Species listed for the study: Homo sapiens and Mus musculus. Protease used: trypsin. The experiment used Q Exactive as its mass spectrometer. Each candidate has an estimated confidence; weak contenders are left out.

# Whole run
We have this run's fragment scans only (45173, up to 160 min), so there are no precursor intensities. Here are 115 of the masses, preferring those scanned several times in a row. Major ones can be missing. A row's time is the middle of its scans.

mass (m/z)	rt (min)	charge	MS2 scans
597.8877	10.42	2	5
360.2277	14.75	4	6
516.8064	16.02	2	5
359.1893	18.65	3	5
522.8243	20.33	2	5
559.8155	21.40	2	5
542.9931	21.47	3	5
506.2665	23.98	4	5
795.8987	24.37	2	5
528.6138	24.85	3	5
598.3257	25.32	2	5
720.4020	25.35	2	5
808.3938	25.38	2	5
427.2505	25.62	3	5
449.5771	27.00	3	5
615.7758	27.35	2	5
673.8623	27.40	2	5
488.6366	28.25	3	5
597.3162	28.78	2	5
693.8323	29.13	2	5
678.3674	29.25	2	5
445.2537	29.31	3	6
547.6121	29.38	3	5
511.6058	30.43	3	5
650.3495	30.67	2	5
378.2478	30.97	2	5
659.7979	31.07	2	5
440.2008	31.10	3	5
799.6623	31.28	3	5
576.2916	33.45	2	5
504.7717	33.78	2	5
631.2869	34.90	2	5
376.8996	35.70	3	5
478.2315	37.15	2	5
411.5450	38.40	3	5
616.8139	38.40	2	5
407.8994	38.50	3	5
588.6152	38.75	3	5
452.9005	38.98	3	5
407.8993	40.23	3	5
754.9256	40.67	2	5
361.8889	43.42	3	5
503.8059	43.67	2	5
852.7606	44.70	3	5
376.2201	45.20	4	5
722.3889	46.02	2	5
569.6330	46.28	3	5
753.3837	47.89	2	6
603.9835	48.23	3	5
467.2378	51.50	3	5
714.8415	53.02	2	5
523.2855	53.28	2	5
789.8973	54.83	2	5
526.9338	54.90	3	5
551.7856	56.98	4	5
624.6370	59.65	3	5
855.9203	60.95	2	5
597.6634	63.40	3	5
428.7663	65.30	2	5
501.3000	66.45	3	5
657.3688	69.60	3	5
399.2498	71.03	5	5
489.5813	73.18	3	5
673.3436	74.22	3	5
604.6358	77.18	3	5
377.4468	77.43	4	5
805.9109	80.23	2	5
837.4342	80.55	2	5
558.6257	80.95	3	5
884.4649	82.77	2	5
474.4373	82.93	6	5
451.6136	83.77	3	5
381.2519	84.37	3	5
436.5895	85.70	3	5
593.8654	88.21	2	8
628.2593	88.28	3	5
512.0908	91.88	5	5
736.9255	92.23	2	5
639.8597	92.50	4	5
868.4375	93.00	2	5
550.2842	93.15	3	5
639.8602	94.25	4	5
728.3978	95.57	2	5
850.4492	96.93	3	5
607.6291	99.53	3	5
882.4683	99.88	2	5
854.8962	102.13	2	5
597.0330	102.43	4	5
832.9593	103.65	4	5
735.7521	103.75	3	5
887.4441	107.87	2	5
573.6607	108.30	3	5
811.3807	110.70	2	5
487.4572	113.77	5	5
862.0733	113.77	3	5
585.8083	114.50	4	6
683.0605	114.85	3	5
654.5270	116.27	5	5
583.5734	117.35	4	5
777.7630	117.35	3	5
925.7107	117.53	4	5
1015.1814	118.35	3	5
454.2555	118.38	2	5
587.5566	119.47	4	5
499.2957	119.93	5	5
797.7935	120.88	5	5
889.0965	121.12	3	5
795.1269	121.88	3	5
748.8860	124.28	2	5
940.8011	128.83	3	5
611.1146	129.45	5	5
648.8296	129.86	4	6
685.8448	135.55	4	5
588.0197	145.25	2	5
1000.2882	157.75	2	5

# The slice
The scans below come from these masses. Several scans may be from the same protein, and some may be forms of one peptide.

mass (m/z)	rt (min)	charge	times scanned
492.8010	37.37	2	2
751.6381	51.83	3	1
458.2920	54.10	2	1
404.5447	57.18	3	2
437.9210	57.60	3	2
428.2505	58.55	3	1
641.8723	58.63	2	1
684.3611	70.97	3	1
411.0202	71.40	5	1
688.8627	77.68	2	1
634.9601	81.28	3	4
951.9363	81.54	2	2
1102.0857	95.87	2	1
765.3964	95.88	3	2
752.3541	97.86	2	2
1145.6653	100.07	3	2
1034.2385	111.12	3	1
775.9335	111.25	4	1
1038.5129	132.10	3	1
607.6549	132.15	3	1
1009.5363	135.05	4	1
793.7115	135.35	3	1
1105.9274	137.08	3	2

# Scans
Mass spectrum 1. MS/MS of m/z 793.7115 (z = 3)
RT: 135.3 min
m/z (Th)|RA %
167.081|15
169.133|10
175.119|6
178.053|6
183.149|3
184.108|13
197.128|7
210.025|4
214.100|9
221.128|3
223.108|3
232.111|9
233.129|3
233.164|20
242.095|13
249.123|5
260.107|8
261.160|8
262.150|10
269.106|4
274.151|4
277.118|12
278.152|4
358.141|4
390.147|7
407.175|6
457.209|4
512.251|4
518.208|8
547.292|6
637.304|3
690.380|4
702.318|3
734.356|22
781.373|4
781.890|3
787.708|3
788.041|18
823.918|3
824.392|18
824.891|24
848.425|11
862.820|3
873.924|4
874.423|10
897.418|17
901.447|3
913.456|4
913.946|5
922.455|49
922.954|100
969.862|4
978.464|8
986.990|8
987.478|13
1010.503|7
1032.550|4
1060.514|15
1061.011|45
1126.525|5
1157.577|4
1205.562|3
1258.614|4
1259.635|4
Peptide call: QMFEPVSCTFTYLLGDRESR
Confidence in the match: 90%
Protein: Persulfide dioxygenase ETHE1, mitochondrial (ETHE1, O95571)
Annotation: y1 (175.119) | a2 (232.111) | b2-H2O (242.095) | b2 (260.107) | y2 (262.150) | y4^2+ (274.151) | b3-NH3 (390.147) | b3 (407.175) | b4-H2O (518.208) | y4 (547.292) | y6-NH3 (702.318) | parent-H2O^3+ (787.708) | parent-NH3^3+ (788.041) | y14^2+ (824.392) | y14^2+ isotope (824.891) | y15^2+ (873.924) | y16-H2O^2+ (913.456) | y16-NH3^2+ (913.946) | y16^2+ (922.455) | y16^2+ isotope (922.954) | y17-NH3^2+ (978.464) | y17^2+ (986.990) | y18^2+ (1060.514)

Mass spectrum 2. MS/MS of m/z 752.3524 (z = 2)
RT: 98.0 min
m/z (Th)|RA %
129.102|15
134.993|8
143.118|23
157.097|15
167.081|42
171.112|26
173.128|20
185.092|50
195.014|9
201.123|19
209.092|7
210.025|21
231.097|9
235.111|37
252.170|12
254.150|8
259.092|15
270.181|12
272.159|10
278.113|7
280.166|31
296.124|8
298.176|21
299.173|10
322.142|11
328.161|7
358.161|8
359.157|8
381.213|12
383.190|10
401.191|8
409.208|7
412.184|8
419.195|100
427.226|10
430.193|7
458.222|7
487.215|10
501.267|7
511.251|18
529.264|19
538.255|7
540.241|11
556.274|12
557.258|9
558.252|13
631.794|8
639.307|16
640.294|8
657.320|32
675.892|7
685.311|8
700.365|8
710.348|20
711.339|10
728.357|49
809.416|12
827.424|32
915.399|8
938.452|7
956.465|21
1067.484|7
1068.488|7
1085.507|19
Peptide call: AVTEGAQAVEEPSIC
Confidence in the match: 99%
Protein: NADH-ubiquinone oxidoreductase 75 kDa subunit, mitochondrial (NDUFS1, P28331)
Annotation: a2 (143.118) | PS-CO internal (157.097) | PS-H2O internal (167.081) | b2 (171.112) | VT-CO internal (173.128) | PS internal (185.092) | VT internal (201.123) | TE internal (231.097) | y2 (235.111) | b3-H2O (254.150) | EE internal (259.092) | b3 (272.159) | PSI-H2O internal (280.166) | PSI internal (298.176) | QAV internal (299.173) | y3 (322.142) | GAQA internal (328.161) | VEE internal (358.161) | TEGA internal (359.157) | b4-H2O (383.190) | y4 (419.195) | b5 (458.222) | a6 (501.267) | b6-H2O (511.251) | b6 (529.264) | b7-H2O (639.307) | b7-NH3 (640.294) | b7 (657.320) | a8 (700.365) | b8-H2O (710.348) | b8 (728.357) | b9-H2O (809.416) | b9 (827.424) | b10-H2O (938.452) | b10 (956.465) | b11-NH3 (1068.488) | b11 (1085.507)

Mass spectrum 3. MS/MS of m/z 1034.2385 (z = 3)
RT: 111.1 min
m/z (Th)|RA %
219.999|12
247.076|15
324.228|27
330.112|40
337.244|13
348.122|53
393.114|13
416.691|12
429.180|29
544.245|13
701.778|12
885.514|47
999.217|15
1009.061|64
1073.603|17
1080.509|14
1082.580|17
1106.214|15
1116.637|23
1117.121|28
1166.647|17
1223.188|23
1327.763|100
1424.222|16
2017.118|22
Peptide call: DMTVPILVSKPPVFTGKDKTEPIKGFQK
Confidence in the match: 60%
Alternatives: anything else [40%]
Protein: Lipoamide acyltransferase component of branched-chain alpha-keto acid dehydrogenase complex, mitochondrial (DBT, P11182), if the peptide is right
Annotation: b2 (247.076) | PIL internal (324.228) | b3-H2O (330.112) | b3 (348.122) | b4-H2O (429.180) | b5 (544.245) | y18^2+ (1009.061) | y20^2+ (1116.637) | y24^2+ (1327.763) | y18 (2017.118)

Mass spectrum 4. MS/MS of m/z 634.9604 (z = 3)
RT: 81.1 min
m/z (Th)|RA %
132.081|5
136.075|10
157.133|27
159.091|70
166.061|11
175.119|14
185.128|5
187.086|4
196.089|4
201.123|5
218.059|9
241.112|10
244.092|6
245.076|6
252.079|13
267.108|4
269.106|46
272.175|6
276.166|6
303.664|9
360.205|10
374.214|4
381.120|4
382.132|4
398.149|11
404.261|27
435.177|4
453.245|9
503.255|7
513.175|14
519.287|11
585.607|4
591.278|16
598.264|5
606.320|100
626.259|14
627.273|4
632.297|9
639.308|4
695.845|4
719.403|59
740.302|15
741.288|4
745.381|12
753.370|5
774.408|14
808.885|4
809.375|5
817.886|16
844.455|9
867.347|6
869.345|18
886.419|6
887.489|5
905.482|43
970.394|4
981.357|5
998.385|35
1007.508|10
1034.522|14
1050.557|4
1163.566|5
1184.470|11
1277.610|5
Peptide call: MHEDINEEWISDKTR
Confidence in the match: 99%
Protein: NADH-ubiquinone oxidoreductase 75 kDa subunit, mitochondrial (NDUFS1, P28331)
Annotation: Imm-W (159.091) | y1 (175.119) | IS internal (201.123) | a2 (241.112) | NE internal (244.092) | ED internal (245.076) | HE internal (267.108) | b2 (269.106) | y2 (276.166) | y5^2+ (303.664) | y6^2+ (360.205) | b3 (398.149) | y3 (404.261) | b7^2+ (435.177) | y7^2+ (453.245) | b4 (513.175) | y4 (519.287) | y14^3+ (591.278) | a5 (598.264) | y5 (606.320) | b5 (626.259) | y10^2+ (639.308) | y11^2+ (695.845) | y6 (719.403) | b6 (740.302) | y12^2+ (753.370) | y13-H2O^2+ (808.885) | y13-NH3^2+ (809.375) | y13^2+ (817.886) | b7 (869.345) | y14^2+ (886.419) | y7 (905.482) | a8 (970.394) | b8-NH3 (981.357) | b8 (998.385) | y8 (1034.522) | y9 (1163.566) | b9 (1184.470) | y10 (1277.610)

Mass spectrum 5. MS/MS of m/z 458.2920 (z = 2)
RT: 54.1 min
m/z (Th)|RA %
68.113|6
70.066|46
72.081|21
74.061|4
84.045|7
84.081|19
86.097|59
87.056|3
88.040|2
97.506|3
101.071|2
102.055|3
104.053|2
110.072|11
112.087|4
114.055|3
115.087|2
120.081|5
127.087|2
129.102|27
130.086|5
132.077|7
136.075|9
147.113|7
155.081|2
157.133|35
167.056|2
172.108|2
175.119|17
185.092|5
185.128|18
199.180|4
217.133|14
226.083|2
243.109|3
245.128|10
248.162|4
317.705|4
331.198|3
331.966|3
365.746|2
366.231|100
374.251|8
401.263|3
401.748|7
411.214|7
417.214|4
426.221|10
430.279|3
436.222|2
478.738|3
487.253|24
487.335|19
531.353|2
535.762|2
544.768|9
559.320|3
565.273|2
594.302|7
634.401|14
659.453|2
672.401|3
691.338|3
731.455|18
Peptide call: LAPFIAKR
Confidence in the match: 99%
Protein: Ferrochelatase, mitochondrial (FECH, P22830)
Annotation: Imm-P (70.066) | Imm-K-NH3 (84.081) | Imm-L/I (86.097) | Imm-R-NH3 (112.087) | Imm-F (120.081) | a2 (157.133) | y1 (175.119) | b2 (185.128) | PF-CO internal (217.133) | PF internal (245.128) | y5^2+ (317.705) | y6^2+ (366.231) | y3 (374.251) | y7^2+ (401.748) | y4 (487.335) | y5 (634.401) | y6 (731.455)

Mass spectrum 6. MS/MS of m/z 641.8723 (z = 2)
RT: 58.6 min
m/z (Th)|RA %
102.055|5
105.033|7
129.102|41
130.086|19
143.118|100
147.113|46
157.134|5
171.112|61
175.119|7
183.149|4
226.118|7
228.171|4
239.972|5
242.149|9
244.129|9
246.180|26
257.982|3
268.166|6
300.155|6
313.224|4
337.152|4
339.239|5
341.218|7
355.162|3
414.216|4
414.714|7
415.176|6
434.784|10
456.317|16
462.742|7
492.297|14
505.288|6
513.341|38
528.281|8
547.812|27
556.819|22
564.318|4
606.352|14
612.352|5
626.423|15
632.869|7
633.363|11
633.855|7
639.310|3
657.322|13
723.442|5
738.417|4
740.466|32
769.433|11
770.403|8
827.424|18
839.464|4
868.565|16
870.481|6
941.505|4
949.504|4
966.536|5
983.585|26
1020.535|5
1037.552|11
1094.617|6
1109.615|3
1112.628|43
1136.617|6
Peptide call: AVEDKNIGPLVK
Confidence in the match: 99%
Protein: NADH-ubiquinone oxidoreductase 75 kDa subunit, mitochondrial (NDUFS1, P28331)
Annotation: Imm-E (102.055) | y1-H2O (129.102) | y1-NH3 (130.086) | a2 (143.118) | y1 (147.113) | b2 (171.112) | y2-H2O (228.171) | DK internal (244.129) | y2 (246.180) | IGP internal (268.166) | b3 (300.155) | b8^2+ (414.216) | y8^2+ (434.784) | y4 (456.317) | b9^2+ (462.742) | y9^2+ (492.297) | y5 (513.341) | y10-H2O^2+ (547.812) | y10^2+ (556.819) | y11^2+ (606.352) | y6 (626.423) | parent-H2O^2+ (632.869) | parent-NH3^2+ (633.363) | b6-H2O (639.310) | b6 (657.322) | y7-NH3 (723.442) | y7 (740.466) | b7 (770.403) | b8 (827.424) | y8 (868.565) | y9 (983.585) | b10-NH3 (1020.535) | b10 (1037.552) | y10-H2O (1094.617) | y10 (1112.628)

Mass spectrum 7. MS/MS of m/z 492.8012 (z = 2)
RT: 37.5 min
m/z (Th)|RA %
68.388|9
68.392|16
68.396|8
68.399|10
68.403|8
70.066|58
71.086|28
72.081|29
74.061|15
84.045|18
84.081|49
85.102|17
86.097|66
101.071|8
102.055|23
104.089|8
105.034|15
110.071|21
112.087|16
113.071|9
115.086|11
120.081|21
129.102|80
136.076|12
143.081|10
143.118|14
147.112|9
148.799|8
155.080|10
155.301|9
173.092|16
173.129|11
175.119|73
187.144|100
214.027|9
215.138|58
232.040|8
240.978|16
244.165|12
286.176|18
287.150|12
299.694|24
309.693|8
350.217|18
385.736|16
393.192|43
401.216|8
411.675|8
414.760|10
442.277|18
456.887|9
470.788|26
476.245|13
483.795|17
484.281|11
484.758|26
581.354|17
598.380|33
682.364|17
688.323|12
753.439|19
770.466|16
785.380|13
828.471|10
Peptide call: TLATPAVRR
Confidence in the match: 99%
Protein: Lipoamide acyltransferase component of branched-chain alpha-keto acid dehydrogenase complex, mitochondrial (DBT, P11182)
Annotation: Imm-P (70.066) | Imm-V (72.081) | a1 (74.061) | Imm-L/I (86.097) | Imm-R-NH3 (112.087) | AT-H2O internal (155.080) | AT internal (173.092) | y1 (175.119) | a2 (187.144) | b2 (215.138) | b3 (286.176) | y5^2+ (299.694) | y6^2+ (350.217) | y7^2+ (385.736) | y8^2+ (442.277) | parent-H2O^2+ (483.795) | b5 (484.281) | y5-NH3 (581.354) | y5 (598.380) | y7-NH3 (753.439) | y7 (770.466)

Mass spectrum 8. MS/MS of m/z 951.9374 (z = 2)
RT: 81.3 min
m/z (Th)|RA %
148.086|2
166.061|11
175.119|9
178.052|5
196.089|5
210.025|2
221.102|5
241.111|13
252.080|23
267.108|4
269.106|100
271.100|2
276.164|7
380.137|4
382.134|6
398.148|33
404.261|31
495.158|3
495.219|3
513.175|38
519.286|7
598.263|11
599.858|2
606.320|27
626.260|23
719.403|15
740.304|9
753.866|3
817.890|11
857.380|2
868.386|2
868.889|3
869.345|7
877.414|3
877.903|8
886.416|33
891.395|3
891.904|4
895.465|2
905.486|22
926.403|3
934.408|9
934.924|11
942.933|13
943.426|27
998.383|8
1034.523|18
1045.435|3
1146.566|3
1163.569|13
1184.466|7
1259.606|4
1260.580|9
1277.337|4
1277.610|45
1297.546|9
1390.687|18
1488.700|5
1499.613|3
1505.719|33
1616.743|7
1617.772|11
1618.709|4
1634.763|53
The same neutral mass as scan 4, in a different charge state and at about the same time. Shared peaks include scan 4's y5, y6, y7, y8, y9, y10, y13^2+ and y14^2+.
Peptide call: MHEDINEEWISDKTR
Confidence in the match: 99%
Protein: NADH-ubiquinone oxidoreductase 75 kDa subunit, mitochondrial (NDUFS1, P28331)
Annotation: y1 (175.119) | a2 (241.111) | HE internal (267.108) | b2 (269.106) | y2 (276.164) | b3-H2O (380.137) | HED internal (382.134) | b3 (398.148) | y3 (404.261) | HEDI internal (495.219) | b4 (513.175) | y4 (519.286) | a5 (598.263) | y5 (606.320) | b5 (626.260) | y6 (719.403) | b6 (740.304) | y13^2+ (817.890) | b7 (869.345) | y14-H2O^2+ (877.414) | y14-NH3^2+ (877.903) | y14^2+ (886.416) | y7 (905.486) | parent-H2O^2+ (942.933) | parent-NH3^2+ (943.426) | b8 (998.383) | y8 (1034.523) | y9 (1163.569) | b9 (1184.466) | y10-H2O (1259.606) | y10-NH3 (1260.580) | y10 (1277.610) | b10 (1297.546) | y11 (1390.687) | y12-NH3 (1488.700) | b12 (1499.613) | y12 (1505.719) | y13-H2O (1616.743) | y13 (1634.763)

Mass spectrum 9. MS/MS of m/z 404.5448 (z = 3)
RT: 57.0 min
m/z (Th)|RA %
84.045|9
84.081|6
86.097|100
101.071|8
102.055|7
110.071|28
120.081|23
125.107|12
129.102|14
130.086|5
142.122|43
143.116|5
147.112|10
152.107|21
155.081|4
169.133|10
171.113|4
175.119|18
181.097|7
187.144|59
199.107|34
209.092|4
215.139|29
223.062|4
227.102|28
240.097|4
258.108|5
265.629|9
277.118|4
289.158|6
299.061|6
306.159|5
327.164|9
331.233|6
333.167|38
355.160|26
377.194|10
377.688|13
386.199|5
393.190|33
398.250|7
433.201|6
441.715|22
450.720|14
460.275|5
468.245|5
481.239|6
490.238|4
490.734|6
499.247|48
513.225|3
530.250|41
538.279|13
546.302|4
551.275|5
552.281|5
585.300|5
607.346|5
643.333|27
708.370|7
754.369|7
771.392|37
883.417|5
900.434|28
Peptide call: LTPEQLHSMR
Confidence in the match: 99%
Protein: Cytochrome c oxidase assembly factor 3 homolog, mitochondrial (COA3, Q9Y2R0)
Annotation: Imm-E-H2O (84.045) | Imm-L/I (86.097) | Imm-Q (101.071) | Imm-E (102.055) | Imm-H (110.071) | TP-CO internal (171.113) | y1 (175.119) | TP-H2O internal (181.097) | a2 (187.144) | TP internal (199.107) | PE-H2O internal (209.092) | b2 (215.139) | PE internal (227.102) | EQ-H2O internal (240.097) | EQ internal (258.108) | y4^2+ (265.629) | y2 (306.159) | y8^3+ (333.167) | PEQ internal (355.160) | y6-H2O^2+ (377.194) | y6-NH3^2+ (377.688) | y6^2+ (386.199) | y3 (393.190) | y7-H2O^2+ (441.715) | y7^2+ (450.720) | PEQL internal (468.245) | y8-H2O^2+ (490.238) | y8-NH3^2+ (490.734) | y8^2+ (499.247) | y4-NH3 (513.225) | y4 (530.250) | y5 (643.333) | y6-NH3 (754.369) | y6 (771.392) | y7 (900.434)

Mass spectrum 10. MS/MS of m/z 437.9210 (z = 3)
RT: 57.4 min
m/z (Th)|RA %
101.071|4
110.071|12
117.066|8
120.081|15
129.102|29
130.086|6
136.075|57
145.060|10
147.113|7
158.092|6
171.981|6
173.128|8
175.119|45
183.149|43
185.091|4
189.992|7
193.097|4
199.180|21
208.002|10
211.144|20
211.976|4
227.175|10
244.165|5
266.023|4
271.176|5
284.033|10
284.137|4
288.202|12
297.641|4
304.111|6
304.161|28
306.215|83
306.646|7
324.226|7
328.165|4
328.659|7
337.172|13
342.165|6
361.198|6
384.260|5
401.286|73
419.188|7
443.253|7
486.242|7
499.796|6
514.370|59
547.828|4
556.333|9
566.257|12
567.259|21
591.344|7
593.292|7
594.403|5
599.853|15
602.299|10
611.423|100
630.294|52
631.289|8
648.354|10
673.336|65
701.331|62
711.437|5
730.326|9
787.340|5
Peptide call: SQRGGSGAPILLR
Confidence in the match: 99%
Protein: Persulfide dioxygenase ETHE1, mitochondrial (ETHE1, O95571)
Annotation: Imm-Q (101.071) | GS-CO internal (117.066) | GS internal (145.060) | y1-NH3 (158.092) | y1 (175.119) | PI-CO internal (183.149) | IL-CO internal (199.180) | PI internal (211.144) | IL internal (227.175) | y2-NH3 (271.176) | y2 (288.202) | y5^2+ (306.215) | b7-H2O^2+ (306.646) | PIL internal (324.226) | b8-H2O^2+ (342.165) | y3-NH3 (384.260) | y3 (401.286) | b5 (486.242) | y4 (514.370) | a7 (602.299) | y5 (611.423) | b7 (630.294) | a8 (673.336) | b8 (701.331)

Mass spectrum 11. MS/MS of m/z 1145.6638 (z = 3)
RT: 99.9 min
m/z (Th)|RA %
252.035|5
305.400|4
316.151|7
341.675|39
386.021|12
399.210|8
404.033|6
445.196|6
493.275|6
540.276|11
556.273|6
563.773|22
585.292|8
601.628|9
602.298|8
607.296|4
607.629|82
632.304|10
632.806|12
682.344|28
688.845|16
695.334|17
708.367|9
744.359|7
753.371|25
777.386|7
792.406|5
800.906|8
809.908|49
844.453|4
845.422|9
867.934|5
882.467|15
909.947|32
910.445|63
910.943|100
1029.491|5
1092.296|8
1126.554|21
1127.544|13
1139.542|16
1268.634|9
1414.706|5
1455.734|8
Peptide call: unknown

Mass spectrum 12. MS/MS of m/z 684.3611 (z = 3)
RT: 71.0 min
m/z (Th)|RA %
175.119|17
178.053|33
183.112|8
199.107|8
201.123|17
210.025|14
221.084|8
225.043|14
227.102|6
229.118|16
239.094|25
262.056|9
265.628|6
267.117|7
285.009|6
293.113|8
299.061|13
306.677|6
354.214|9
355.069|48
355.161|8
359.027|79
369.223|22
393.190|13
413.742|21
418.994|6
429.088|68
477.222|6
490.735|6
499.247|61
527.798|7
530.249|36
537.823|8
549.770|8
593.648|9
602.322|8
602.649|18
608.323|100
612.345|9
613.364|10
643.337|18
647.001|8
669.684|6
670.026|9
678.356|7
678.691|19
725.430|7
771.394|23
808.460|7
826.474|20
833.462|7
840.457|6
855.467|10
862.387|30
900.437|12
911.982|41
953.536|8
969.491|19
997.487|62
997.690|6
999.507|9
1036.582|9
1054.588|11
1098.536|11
Compared with scan 9, the neutral mass is about 839.45 Da heavier. Recurring here: that scan's y1, y3, y4, y4^2+, y5, y6, y7 and y8^2+. Shifted by that mass: that scan's b2 to 1054.588 (b9 here).
Peptide call: IDPTREKLTPEQLHSMR
Confidence in the match: 99%
Protein: Cytochrome c oxidase assembly factor 3 homolog, mitochondrial (COA3, Q9Y2R0)
Annotation: y1 (175.119) | a2 (201.123) | b2 (229.118) | y4^2+ (265.628) | PEQ internal (355.161) | y3 (393.190) | y8-NH3^2+ (490.735) | y8^2+ (499.247) | b9^2+ (527.798) | y4 (530.249) | y9^2+ (549.770) | y15^3+ (608.323) | PTREK internal (612.345) | y5 (643.337) | parent-H2O^3+ (678.356) | parent-NH3^3+ (678.691) | PTREKL internal (725.430) | y6 (771.394) | b7 (840.457) | y7 (900.437) | y15^2+ (911.982) | b8 (953.536) | y16^2+ (969.491) | y8 (997.487) | b9-H2O (1036.582) | b9 (1054.588) | y9 (1098.536)

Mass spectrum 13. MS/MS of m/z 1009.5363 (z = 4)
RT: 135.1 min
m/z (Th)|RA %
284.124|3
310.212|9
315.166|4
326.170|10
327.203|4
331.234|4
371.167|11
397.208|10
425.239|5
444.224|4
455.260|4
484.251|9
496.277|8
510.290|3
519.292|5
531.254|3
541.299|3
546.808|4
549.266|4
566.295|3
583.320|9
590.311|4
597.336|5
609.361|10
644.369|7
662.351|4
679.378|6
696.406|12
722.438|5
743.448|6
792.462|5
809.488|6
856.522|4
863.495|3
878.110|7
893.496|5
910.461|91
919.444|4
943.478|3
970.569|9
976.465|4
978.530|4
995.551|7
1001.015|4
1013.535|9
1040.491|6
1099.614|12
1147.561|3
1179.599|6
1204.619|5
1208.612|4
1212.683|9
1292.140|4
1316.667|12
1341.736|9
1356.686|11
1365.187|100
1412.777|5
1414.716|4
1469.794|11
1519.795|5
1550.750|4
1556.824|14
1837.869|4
Peptide call: LVNQQLLADPLVPPQLTIKDFYMTDSISRASQTMAK with an M+2 precursor
Confidence in the match: 90%
Protein: NADH-ubiquinone oxidoreductase 75 kDa subunit, mitochondrial (NDUFS1, P28331)
Annotation: ADP internal (284.124) | PLV internal (310.212) | DPL internal (326.170) | b3 (327.203) | NQQ internal (371.167) | LADP internal (397.208) | DPLV internal (425.239) | b4 (455.260) | NQQL internal (484.251) | b5-NH3 (566.295) | b5 (583.320) | y11^2+ (590.311) | b6-NH3 (679.378) | b6 (696.406) | b7-NH3 (792.462) | b7 (809.488) | b8-NH3 (863.495) | y23^3+ (878.110) | y24^3+ (910.461) | y25^3+ (943.478) | b9-NH3 (978.530) | b9 (995.551) | y27^3+ (1013.535) | y18^2+ (1040.491) | y20^2+ (1147.561) | y23^2+ (1316.667) | y24-NH3^2+ (1356.686) | y24^2+ (1365.187) | y25^2+ (1414.716) | y27^2+ (1519.795)

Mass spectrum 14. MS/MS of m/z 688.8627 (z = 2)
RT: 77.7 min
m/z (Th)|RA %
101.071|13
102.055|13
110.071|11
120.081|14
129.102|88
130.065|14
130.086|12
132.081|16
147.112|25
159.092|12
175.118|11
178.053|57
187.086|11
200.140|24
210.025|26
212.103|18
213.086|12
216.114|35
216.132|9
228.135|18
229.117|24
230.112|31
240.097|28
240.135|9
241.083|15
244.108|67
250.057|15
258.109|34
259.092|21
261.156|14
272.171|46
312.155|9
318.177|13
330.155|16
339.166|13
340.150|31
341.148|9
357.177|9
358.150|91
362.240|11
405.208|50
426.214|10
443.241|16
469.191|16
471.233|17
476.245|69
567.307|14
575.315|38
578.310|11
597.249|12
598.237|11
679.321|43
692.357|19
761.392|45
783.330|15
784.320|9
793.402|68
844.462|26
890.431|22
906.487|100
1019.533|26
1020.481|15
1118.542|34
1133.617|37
Peptide call: GWNILTNSEKSK
Confidence in the match: 99%
Protein: NADH-ubiquinone oxidoreductase 75 kDa subunit, mitochondrial (NDUFS1, P28331)
Annotation: Imm-E (102.055) | y1-H2O (129.102) | y1-NH3 (130.086) | y1 (147.112) | Imm-W (159.092) | a2 (216.114) | y2-H2O (216.132) | b2 (244.108) | a3 (330.155) | b3 (358.150) | y3 (362.240) | a4 (443.241) | b4 (471.233) | y10^2+ (567.307) | y5 (578.310) | y6 (692.357) | y7 (793.402) | y8 (906.487) | y10 (1133.617)
Probably mixed in: QEVEEWVASGNK (2+), giving b2 (258.109) | y2 (261.156) | y3 (318.177) | b3 (357.177) | y4 (405.208) | y5 (476.245) | y6 (575.315) | y7 (761.392) | y8 (890.431) | y10 (1118.542)

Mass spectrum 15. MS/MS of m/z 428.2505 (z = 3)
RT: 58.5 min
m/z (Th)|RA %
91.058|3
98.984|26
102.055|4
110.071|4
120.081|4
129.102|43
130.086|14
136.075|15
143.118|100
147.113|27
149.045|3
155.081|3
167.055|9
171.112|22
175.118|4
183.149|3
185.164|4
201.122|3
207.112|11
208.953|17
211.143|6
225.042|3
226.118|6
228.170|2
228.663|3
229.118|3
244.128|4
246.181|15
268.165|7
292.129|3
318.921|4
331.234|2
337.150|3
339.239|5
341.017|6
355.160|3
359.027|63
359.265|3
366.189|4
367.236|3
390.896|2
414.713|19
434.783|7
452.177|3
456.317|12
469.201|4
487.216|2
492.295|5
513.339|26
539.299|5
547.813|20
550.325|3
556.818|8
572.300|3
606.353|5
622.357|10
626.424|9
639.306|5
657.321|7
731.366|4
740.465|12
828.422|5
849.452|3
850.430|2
The same neutral mass as scan 6, at another charge and at about the same time. Recurring here: that scan's y4, y5, y6, y7, y8^2+, y9^2+, y10^2+ and y11^2+.
Peptide call: AVEDKNIGPLVK
Confidence in the match: 99%
Protein: NADH-ubiquinone oxidoreductase 75 kDa subunit, mitochondrial (NDUFS1, P28331)
Annotation: Imm-E (102.055) | y1-H2O (129.102) | y1-NH3 (130.086) | a2 (143.118) | y1 (147.113) | GP internal (155.081) | b2 (171.112) | PL-CO internal (183.149) | VE-CO internal (201.122) | PL internal (211.143) | y2-H2O (228.170) | y4^2+ (228.663) | VE internal (229.118) | DK internal (244.128) | y2 (246.181) | IGP internal (268.165) | y3 (359.265) | GPLV internal (367.236) | y8^2+ (434.783) | y4 (456.317) | EDKN internal (487.216) | y9^2+ (492.295) | y5 (513.339) | y10-H2O^2+ (547.813) | y10^2+ (556.818) | y11^2+ (606.353) | y6 (626.424) | b6-H2O (639.306) | b6 (657.321) | y7 (740.465)

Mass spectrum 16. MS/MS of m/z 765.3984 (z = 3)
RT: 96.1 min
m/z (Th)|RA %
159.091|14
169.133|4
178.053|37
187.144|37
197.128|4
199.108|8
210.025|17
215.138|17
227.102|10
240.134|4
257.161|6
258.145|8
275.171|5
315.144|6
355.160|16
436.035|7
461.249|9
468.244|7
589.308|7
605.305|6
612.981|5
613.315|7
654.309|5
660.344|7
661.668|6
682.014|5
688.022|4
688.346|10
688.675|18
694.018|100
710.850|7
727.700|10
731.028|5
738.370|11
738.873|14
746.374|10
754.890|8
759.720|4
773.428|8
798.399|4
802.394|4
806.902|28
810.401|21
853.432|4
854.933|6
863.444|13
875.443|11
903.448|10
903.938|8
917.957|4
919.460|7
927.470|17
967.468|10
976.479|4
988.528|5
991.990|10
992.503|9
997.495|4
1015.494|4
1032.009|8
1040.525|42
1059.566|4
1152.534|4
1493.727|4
Compared with scan 9, this peptide measures about 1082.56 Da heavier. Shared peaks include that scan's b2. Shifted by that mass, divided by the ion's charge: that scan's y4^2+ to 806.902 (y13^2+ here), y6^2+ to 927.470 (y15^2+ here), y7^2+ to 991.990 (y16^2+ here), y8^2+ to 1040.525 (y17^2+ here), y8^3+ to 694.018 (y17^3+ here).
Peptide call: LTPEQLHSMRQAELAQWQK
Confidence in the match: 99%
Protein: Cytochrome c oxidase assembly factor 3 homolog, mitochondrial (COA3, Q9Y2R0)
Annotation: Imm-W (159.091) | a2 (187.144) | b2-H2O (197.128) | b2 (215.138) | y2-H2O (257.161) | y2-NH3 (258.145) | y2 (275.171) | PEQ internal (355.160) | y3 (461.249) | PEQL internal (468.244) | y4 (589.308) | PEQLH internal (605.305) | y5 (660.344) | y16^3+ (661.668) | b12-NH3^2+ (688.346) | y17^3+ (694.018) | y18^3+ (727.700) | y12^2+ (738.370) | y12^2+ isotope (738.873) | parent-NH3^3+ (759.720) | y6 (773.428) | y13^2+ (806.902) | b15^2+ (853.432) | y14-NH3^2+ (854.933) | y14^2+ (863.444) | y15^2+ (927.470) | y16^2+ (991.990) | y17-NH3^2+ (1032.009) | y17^2+ (1040.525)

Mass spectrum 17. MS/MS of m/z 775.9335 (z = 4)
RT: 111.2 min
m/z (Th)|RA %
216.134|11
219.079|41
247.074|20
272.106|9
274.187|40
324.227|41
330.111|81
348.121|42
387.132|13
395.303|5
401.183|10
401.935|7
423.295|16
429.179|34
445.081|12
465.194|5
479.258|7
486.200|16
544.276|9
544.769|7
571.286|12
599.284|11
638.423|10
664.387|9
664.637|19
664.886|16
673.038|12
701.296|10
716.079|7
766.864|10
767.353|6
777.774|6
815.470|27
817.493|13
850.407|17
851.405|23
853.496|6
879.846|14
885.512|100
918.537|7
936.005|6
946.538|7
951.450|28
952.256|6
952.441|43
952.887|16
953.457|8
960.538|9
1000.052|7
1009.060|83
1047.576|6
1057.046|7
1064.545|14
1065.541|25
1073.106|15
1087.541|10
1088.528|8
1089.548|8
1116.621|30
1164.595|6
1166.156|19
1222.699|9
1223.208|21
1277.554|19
Peptide call: DMTVPILVSKPPVFTGKDKTEPIKGFQK
Confidence in the match: 90%
Protein: Lipoamide acyltransferase component of branched-chain alpha-keto acid dehydrogenase complex, mitochondrial (DBT, P11182)
Annotation: SK internal (216.134) | a2 (219.079) | b2 (247.074) | PIL internal (324.227) | b3-H2O (330.111) | b3 (348.121) | VPIL internal (423.295) | b4-H2O (429.179) | y4 (479.258) | PILVSK internal (638.423) | y18^3+ (673.038) | y21^3+ (777.774) | y22^3+ (815.470) | y7 (817.493) | y24^3+ (885.512) | y25^3+ (918.537) | y8 (946.538) | y17^2+ (960.538) | y18-H2O^2+ (1000.052) | y18^2+ (1009.060) | y9 (1047.576) | y19^2+ (1073.106) | y20^2+ (1116.621) | y21^2+ (1166.156) | y22^2+ (1222.699) | y22^2+ isotope (1223.208)

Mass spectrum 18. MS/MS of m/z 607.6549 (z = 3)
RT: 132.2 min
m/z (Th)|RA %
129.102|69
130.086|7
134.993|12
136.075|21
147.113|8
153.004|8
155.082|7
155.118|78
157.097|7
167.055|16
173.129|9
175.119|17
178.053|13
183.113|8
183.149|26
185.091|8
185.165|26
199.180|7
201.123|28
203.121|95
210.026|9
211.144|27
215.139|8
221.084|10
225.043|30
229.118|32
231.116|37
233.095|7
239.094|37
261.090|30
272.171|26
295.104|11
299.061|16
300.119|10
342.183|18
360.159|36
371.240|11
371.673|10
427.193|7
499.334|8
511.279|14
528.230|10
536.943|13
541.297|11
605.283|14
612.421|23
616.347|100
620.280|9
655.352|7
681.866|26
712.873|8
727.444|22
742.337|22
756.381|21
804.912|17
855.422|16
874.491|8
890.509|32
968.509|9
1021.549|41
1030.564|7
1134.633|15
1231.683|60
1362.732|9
Peptide call: VMEVMPLMYDLKVPR
Confidence in the match: 99%
Protein: Pyruvate dehydrogenase phosphatase regulatory subunit, mitochondrial (PDPR, Q8NCN5)
Annotation: Imm-Y (136.075) | y1 (175.119) | PL-CO internal (183.149) | EV-CO internal (201.123) | a2 (203.121) | PL internal (211.144) | EV internal (229.118) | b2 (231.116) | ME-CO internal (233.095) | ME internal (261.090) | y2 (272.171) | MPL internal (342.183) | b3 (360.159) | y3 (371.240) | y4 (499.334) | y8^2+ (511.279) | y5 (612.421) | y10^2+ (616.347) | y11^2+ (681.866) | y6 (727.444) | y7 (890.509) | y8 (1021.549) | y9 (1134.633) | y10 (1231.683) | y11 (1362.732)

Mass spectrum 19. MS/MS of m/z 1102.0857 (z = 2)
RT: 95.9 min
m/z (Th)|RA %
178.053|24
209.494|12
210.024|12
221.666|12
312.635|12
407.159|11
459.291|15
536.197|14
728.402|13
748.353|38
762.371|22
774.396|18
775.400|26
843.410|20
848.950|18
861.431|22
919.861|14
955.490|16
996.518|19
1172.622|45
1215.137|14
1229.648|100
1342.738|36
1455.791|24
Peptide call: LVYDQELLGPSDKSQAALQK
Confidence in the match: 90%
Protein: MICOS complex subunit MIC13 (MICOS13, Q5XKP0)
Annotation: y4 (459.291) | YDQE internal (536.197) | y14^2+ (728.402) | b6 (748.353) | b7-H2O (843.410) | b7 (861.431) | y11 (1172.622) | y12 (1229.648) | y13 (1342.738) | y14 (1455.791)

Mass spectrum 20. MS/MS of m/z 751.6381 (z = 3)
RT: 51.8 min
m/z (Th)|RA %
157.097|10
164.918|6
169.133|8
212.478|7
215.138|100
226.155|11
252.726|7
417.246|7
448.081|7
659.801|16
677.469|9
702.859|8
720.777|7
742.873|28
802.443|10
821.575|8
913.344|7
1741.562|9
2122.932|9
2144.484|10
Peptide call: no peptide assigned

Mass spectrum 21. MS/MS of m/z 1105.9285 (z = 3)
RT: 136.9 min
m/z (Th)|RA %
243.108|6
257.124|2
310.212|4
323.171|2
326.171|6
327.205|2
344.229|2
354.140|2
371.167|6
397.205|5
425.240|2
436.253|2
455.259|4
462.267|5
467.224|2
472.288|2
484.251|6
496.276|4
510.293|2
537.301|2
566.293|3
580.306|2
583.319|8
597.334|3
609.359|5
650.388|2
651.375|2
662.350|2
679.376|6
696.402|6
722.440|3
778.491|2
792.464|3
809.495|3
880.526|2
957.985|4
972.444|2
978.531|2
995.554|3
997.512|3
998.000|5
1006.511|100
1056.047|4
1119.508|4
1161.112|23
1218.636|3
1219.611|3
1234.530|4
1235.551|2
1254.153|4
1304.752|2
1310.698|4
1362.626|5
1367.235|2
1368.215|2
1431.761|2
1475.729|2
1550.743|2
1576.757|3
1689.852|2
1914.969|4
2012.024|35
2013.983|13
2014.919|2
Peptide call: LVNQQLLADPLVPPQLTIKDFYMTDSISR
Confidence in the match: 99%
Protein: NADH-ubiquinone oxidoreductase 75 kDa subunit, mitochondrial (NDUFS1, P28331)
Annotation: NQ internal (243.108) | QQ internal (257.124) | PLV internal (310.212) | PPQ internal (323.171) | DPL internal (326.171) | b3 (327.205) | NQQ internal (371.167) | LADP internal (397.205) | DPLV internal (425.240) | PPQL internal (436.253) | b4 (455.259) | y4 (462.267) | NQQL internal (484.251) | PPQLT internal (537.301) | b5-NH3 (566.293) | b5 (583.319) | PPQLTI internal (650.388) | b6-NH3 (679.376) | b6 (696.402) | b7-NH3 (792.464) | b7 (809.495) | b8 (880.526) | y16^2+ (957.985) | y8 (972.444) | b9-NH3 (978.531) | b9 (995.554) | y17-H2O^2+ (997.512) | y17-NH3^2+ (998.000) | y17^2+ (1006.511) | y18^2+ (1056.047) | y9 (1119.508) | y20^2+ (1161.112) | y21^2+ (1218.636) | y10 (1234.530) | y22^2+ (1254.153) | b12 (1304.752) | y23^2+ (1310.698) | y11 (1362.626) | y24^2+ (1367.235) | y12 (1475.729) | y13 (1576.757) | y14 (1689.852) | y16 (1914.969) | y17 (2012.024)

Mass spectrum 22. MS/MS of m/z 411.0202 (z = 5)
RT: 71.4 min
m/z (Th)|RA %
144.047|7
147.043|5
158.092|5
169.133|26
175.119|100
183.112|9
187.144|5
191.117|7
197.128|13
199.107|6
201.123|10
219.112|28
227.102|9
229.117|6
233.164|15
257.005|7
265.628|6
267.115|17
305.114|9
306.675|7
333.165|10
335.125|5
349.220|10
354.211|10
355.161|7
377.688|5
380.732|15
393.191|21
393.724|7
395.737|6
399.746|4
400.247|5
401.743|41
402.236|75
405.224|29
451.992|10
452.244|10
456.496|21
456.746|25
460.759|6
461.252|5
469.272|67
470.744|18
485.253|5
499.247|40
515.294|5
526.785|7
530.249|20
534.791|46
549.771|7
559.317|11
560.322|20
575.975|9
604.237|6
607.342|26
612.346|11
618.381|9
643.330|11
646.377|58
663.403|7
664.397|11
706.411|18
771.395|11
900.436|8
The same neutral mass as scan 12, in a different charge state and at about the same time. Shared peaks include scan 12's y3, y4, y4^2+, y5, y6, y7, y8^2+ and y9^2+.
Peptide call: IDPTREKLTPEQLHSMR
Confidence in the match: 99%
Protein: Cytochrome c oxidase assembly factor 3 homolog, mitochondrial (COA3, Q9Y2R0)
Annotation: y1-NH3 (158.092) | y1 (175.119) | a2 (201.123) | b2 (229.117) | y4^2+ (265.628) | y8^3+ (333.165) | PEQ internal (355.161) | y6-NH3^2+ (377.688) | y3 (393.191) | y8^2+ (499.247) | TREK internal (515.294) | y4 (530.249) | y9^2+ (549.771) | y14^3+ (575.975) | PTREK internal (612.346) | y5 (643.330) | y6 (771.395) | y7 (900.436)

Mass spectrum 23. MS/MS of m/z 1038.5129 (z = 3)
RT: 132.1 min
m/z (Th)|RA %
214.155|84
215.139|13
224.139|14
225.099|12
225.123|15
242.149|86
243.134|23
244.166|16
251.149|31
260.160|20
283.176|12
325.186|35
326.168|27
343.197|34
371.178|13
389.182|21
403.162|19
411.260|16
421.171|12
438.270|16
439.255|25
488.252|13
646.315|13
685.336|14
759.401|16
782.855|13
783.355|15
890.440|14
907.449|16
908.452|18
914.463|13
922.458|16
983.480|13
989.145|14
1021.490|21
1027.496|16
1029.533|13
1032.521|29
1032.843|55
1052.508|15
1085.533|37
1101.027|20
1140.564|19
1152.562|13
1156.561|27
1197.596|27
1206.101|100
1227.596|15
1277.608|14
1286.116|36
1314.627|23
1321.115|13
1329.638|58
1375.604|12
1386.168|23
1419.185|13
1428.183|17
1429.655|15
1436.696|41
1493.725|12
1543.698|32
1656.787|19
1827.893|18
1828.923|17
Peptide call: QLTLSC[+57.0215]PLC[+57.0215]VNPVC[+57.0215]RETKSFFTSQQL
Confidence in the match: 90%
Protein: Ferrochelatase, mitochondrial (FECH, P22830)
Annotation: a2 (214.155) | LT internal (215.139) | b2-H2O (224.139) | b2-NH3 (225.123) | b2 (242.149) | y2-NH3 (243.134) | y2 (260.160) | b3-H2O (325.186) | b3-NH3 (326.168) | b3 (343.197) | C[+57.0215]PL internal (371.178) | b4-H2O (438.270) | b4-NH3 (439.255) | b6-H2O (685.336) | y15^2+ (914.463) | parent-H2O^3+ (1032.521) | parent-NH3^3+ (1032.843) | y18^2+ (1101.027) | y20-NH3^2+ (1197.596) | y20^2+ (1206.101) | y21-NH3^2+ (1277.608) | y21^2+ (1286.116) | y22-NH3^2+ (1321.115) | y22^2+ (1329.638) | y23^2+ (1386.168) | b24-NH3^2+ (1419.185) | y24-NH3^2+ (1428.183) | y24^2+ (1436.696) | y15 (1827.893)

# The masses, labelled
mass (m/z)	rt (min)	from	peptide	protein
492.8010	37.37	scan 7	TLATPAVRR	DBT
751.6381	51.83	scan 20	not assigned	-
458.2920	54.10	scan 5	LAPFIAKR	FECH
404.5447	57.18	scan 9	LTPEQLHSMR	COA3
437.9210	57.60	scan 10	SQRGGSGAPILLR	ETHE1
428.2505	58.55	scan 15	AVEDKNIGPLVK	NDUFS1
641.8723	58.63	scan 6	AVEDKNIGPLVK	NDUFS1
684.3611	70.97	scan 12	IDPTREKLTPEQLHSMR	COA3
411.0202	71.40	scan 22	IDPTREKLTPEQLHSMR	COA3
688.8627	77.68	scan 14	GWNILTNSEKSK	NDUFS1
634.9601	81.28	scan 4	MHEDINEEWISDKTR	NDUFS1
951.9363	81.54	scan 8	MHEDINEEWISDKTR	NDUFS1
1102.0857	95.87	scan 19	LVYDQELLGPSDKSQAALQK	MICOS13
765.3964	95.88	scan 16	LTPEQLHSMRQAELAQWQK	COA3
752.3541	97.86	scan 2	AVTEGAQAVEEPSIC	NDUFS1
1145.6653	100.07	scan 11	not assigned	-
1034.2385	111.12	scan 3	DMTVPILVSKPPVFTGKDKTEPIKGFQK (uncertain)	DBT, if the peptide is right
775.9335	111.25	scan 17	DMTVPILVSKPPVFTGKDKTEPIKGFQK	DBT
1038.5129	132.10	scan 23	QLTLSC[+57.0215]PLC[+57.0215]VNPVC[+57.0215]RETKSFFTSQQL	FECH
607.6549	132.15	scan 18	VMEVMPLMYDLKVPR	PDPR
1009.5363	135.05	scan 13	LVNQQLLADPLVPPQLTIKDFYMTDSISRASQTMAK with an M+2 precursor	NDUFS1
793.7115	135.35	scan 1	QMFEPVSCTFTYLLGDRESR	ETHE1
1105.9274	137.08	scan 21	LVNQQLLADPLVPPQLTIKDFYMTDSISR	NDUFS1

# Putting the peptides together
- Scans 1 and 10: 2 peptides of Persulfide dioxygenase ETHE1, mitochondrial (ETHE1, O95571). These scans cover residues 14-46 of its 254 residues.
- Scans 2, 4, 6, 8, 13, 14, 15 and 21: 6 peptides of NADH-ubiquinone oxidoreductase 75 kDa subunit, mitochondrial (NDUFS1, P28331). These scans cover residues 99-110, 159-170, 277-291, 674-709 and 713-727 of its 727 residues.
- Scans 5 and 23: 2 peptides of Ferrochelatase, mitochondrial (FECH, P22830). These scans cover residues 107-114 and 398-423 of its 423 residues.
- Scans 7 and 17: 2 peptides of Lipoamide acyltransferase component of branched-chain alpha-keto acid dehydrogenase complex, mitochondrial (DBT, P11182). These scans cover residues 171-179 and 234-261 of its 482 residues. Scan 3 may belong here too.
- Scans 9, 12, 16 and 22: 3 peptides of Cytochrome c oxidase assembly factor 3 homolog, mitochondrial (COA3, Q9Y2R0). These scans cover residues 23-48 of its 106 residues.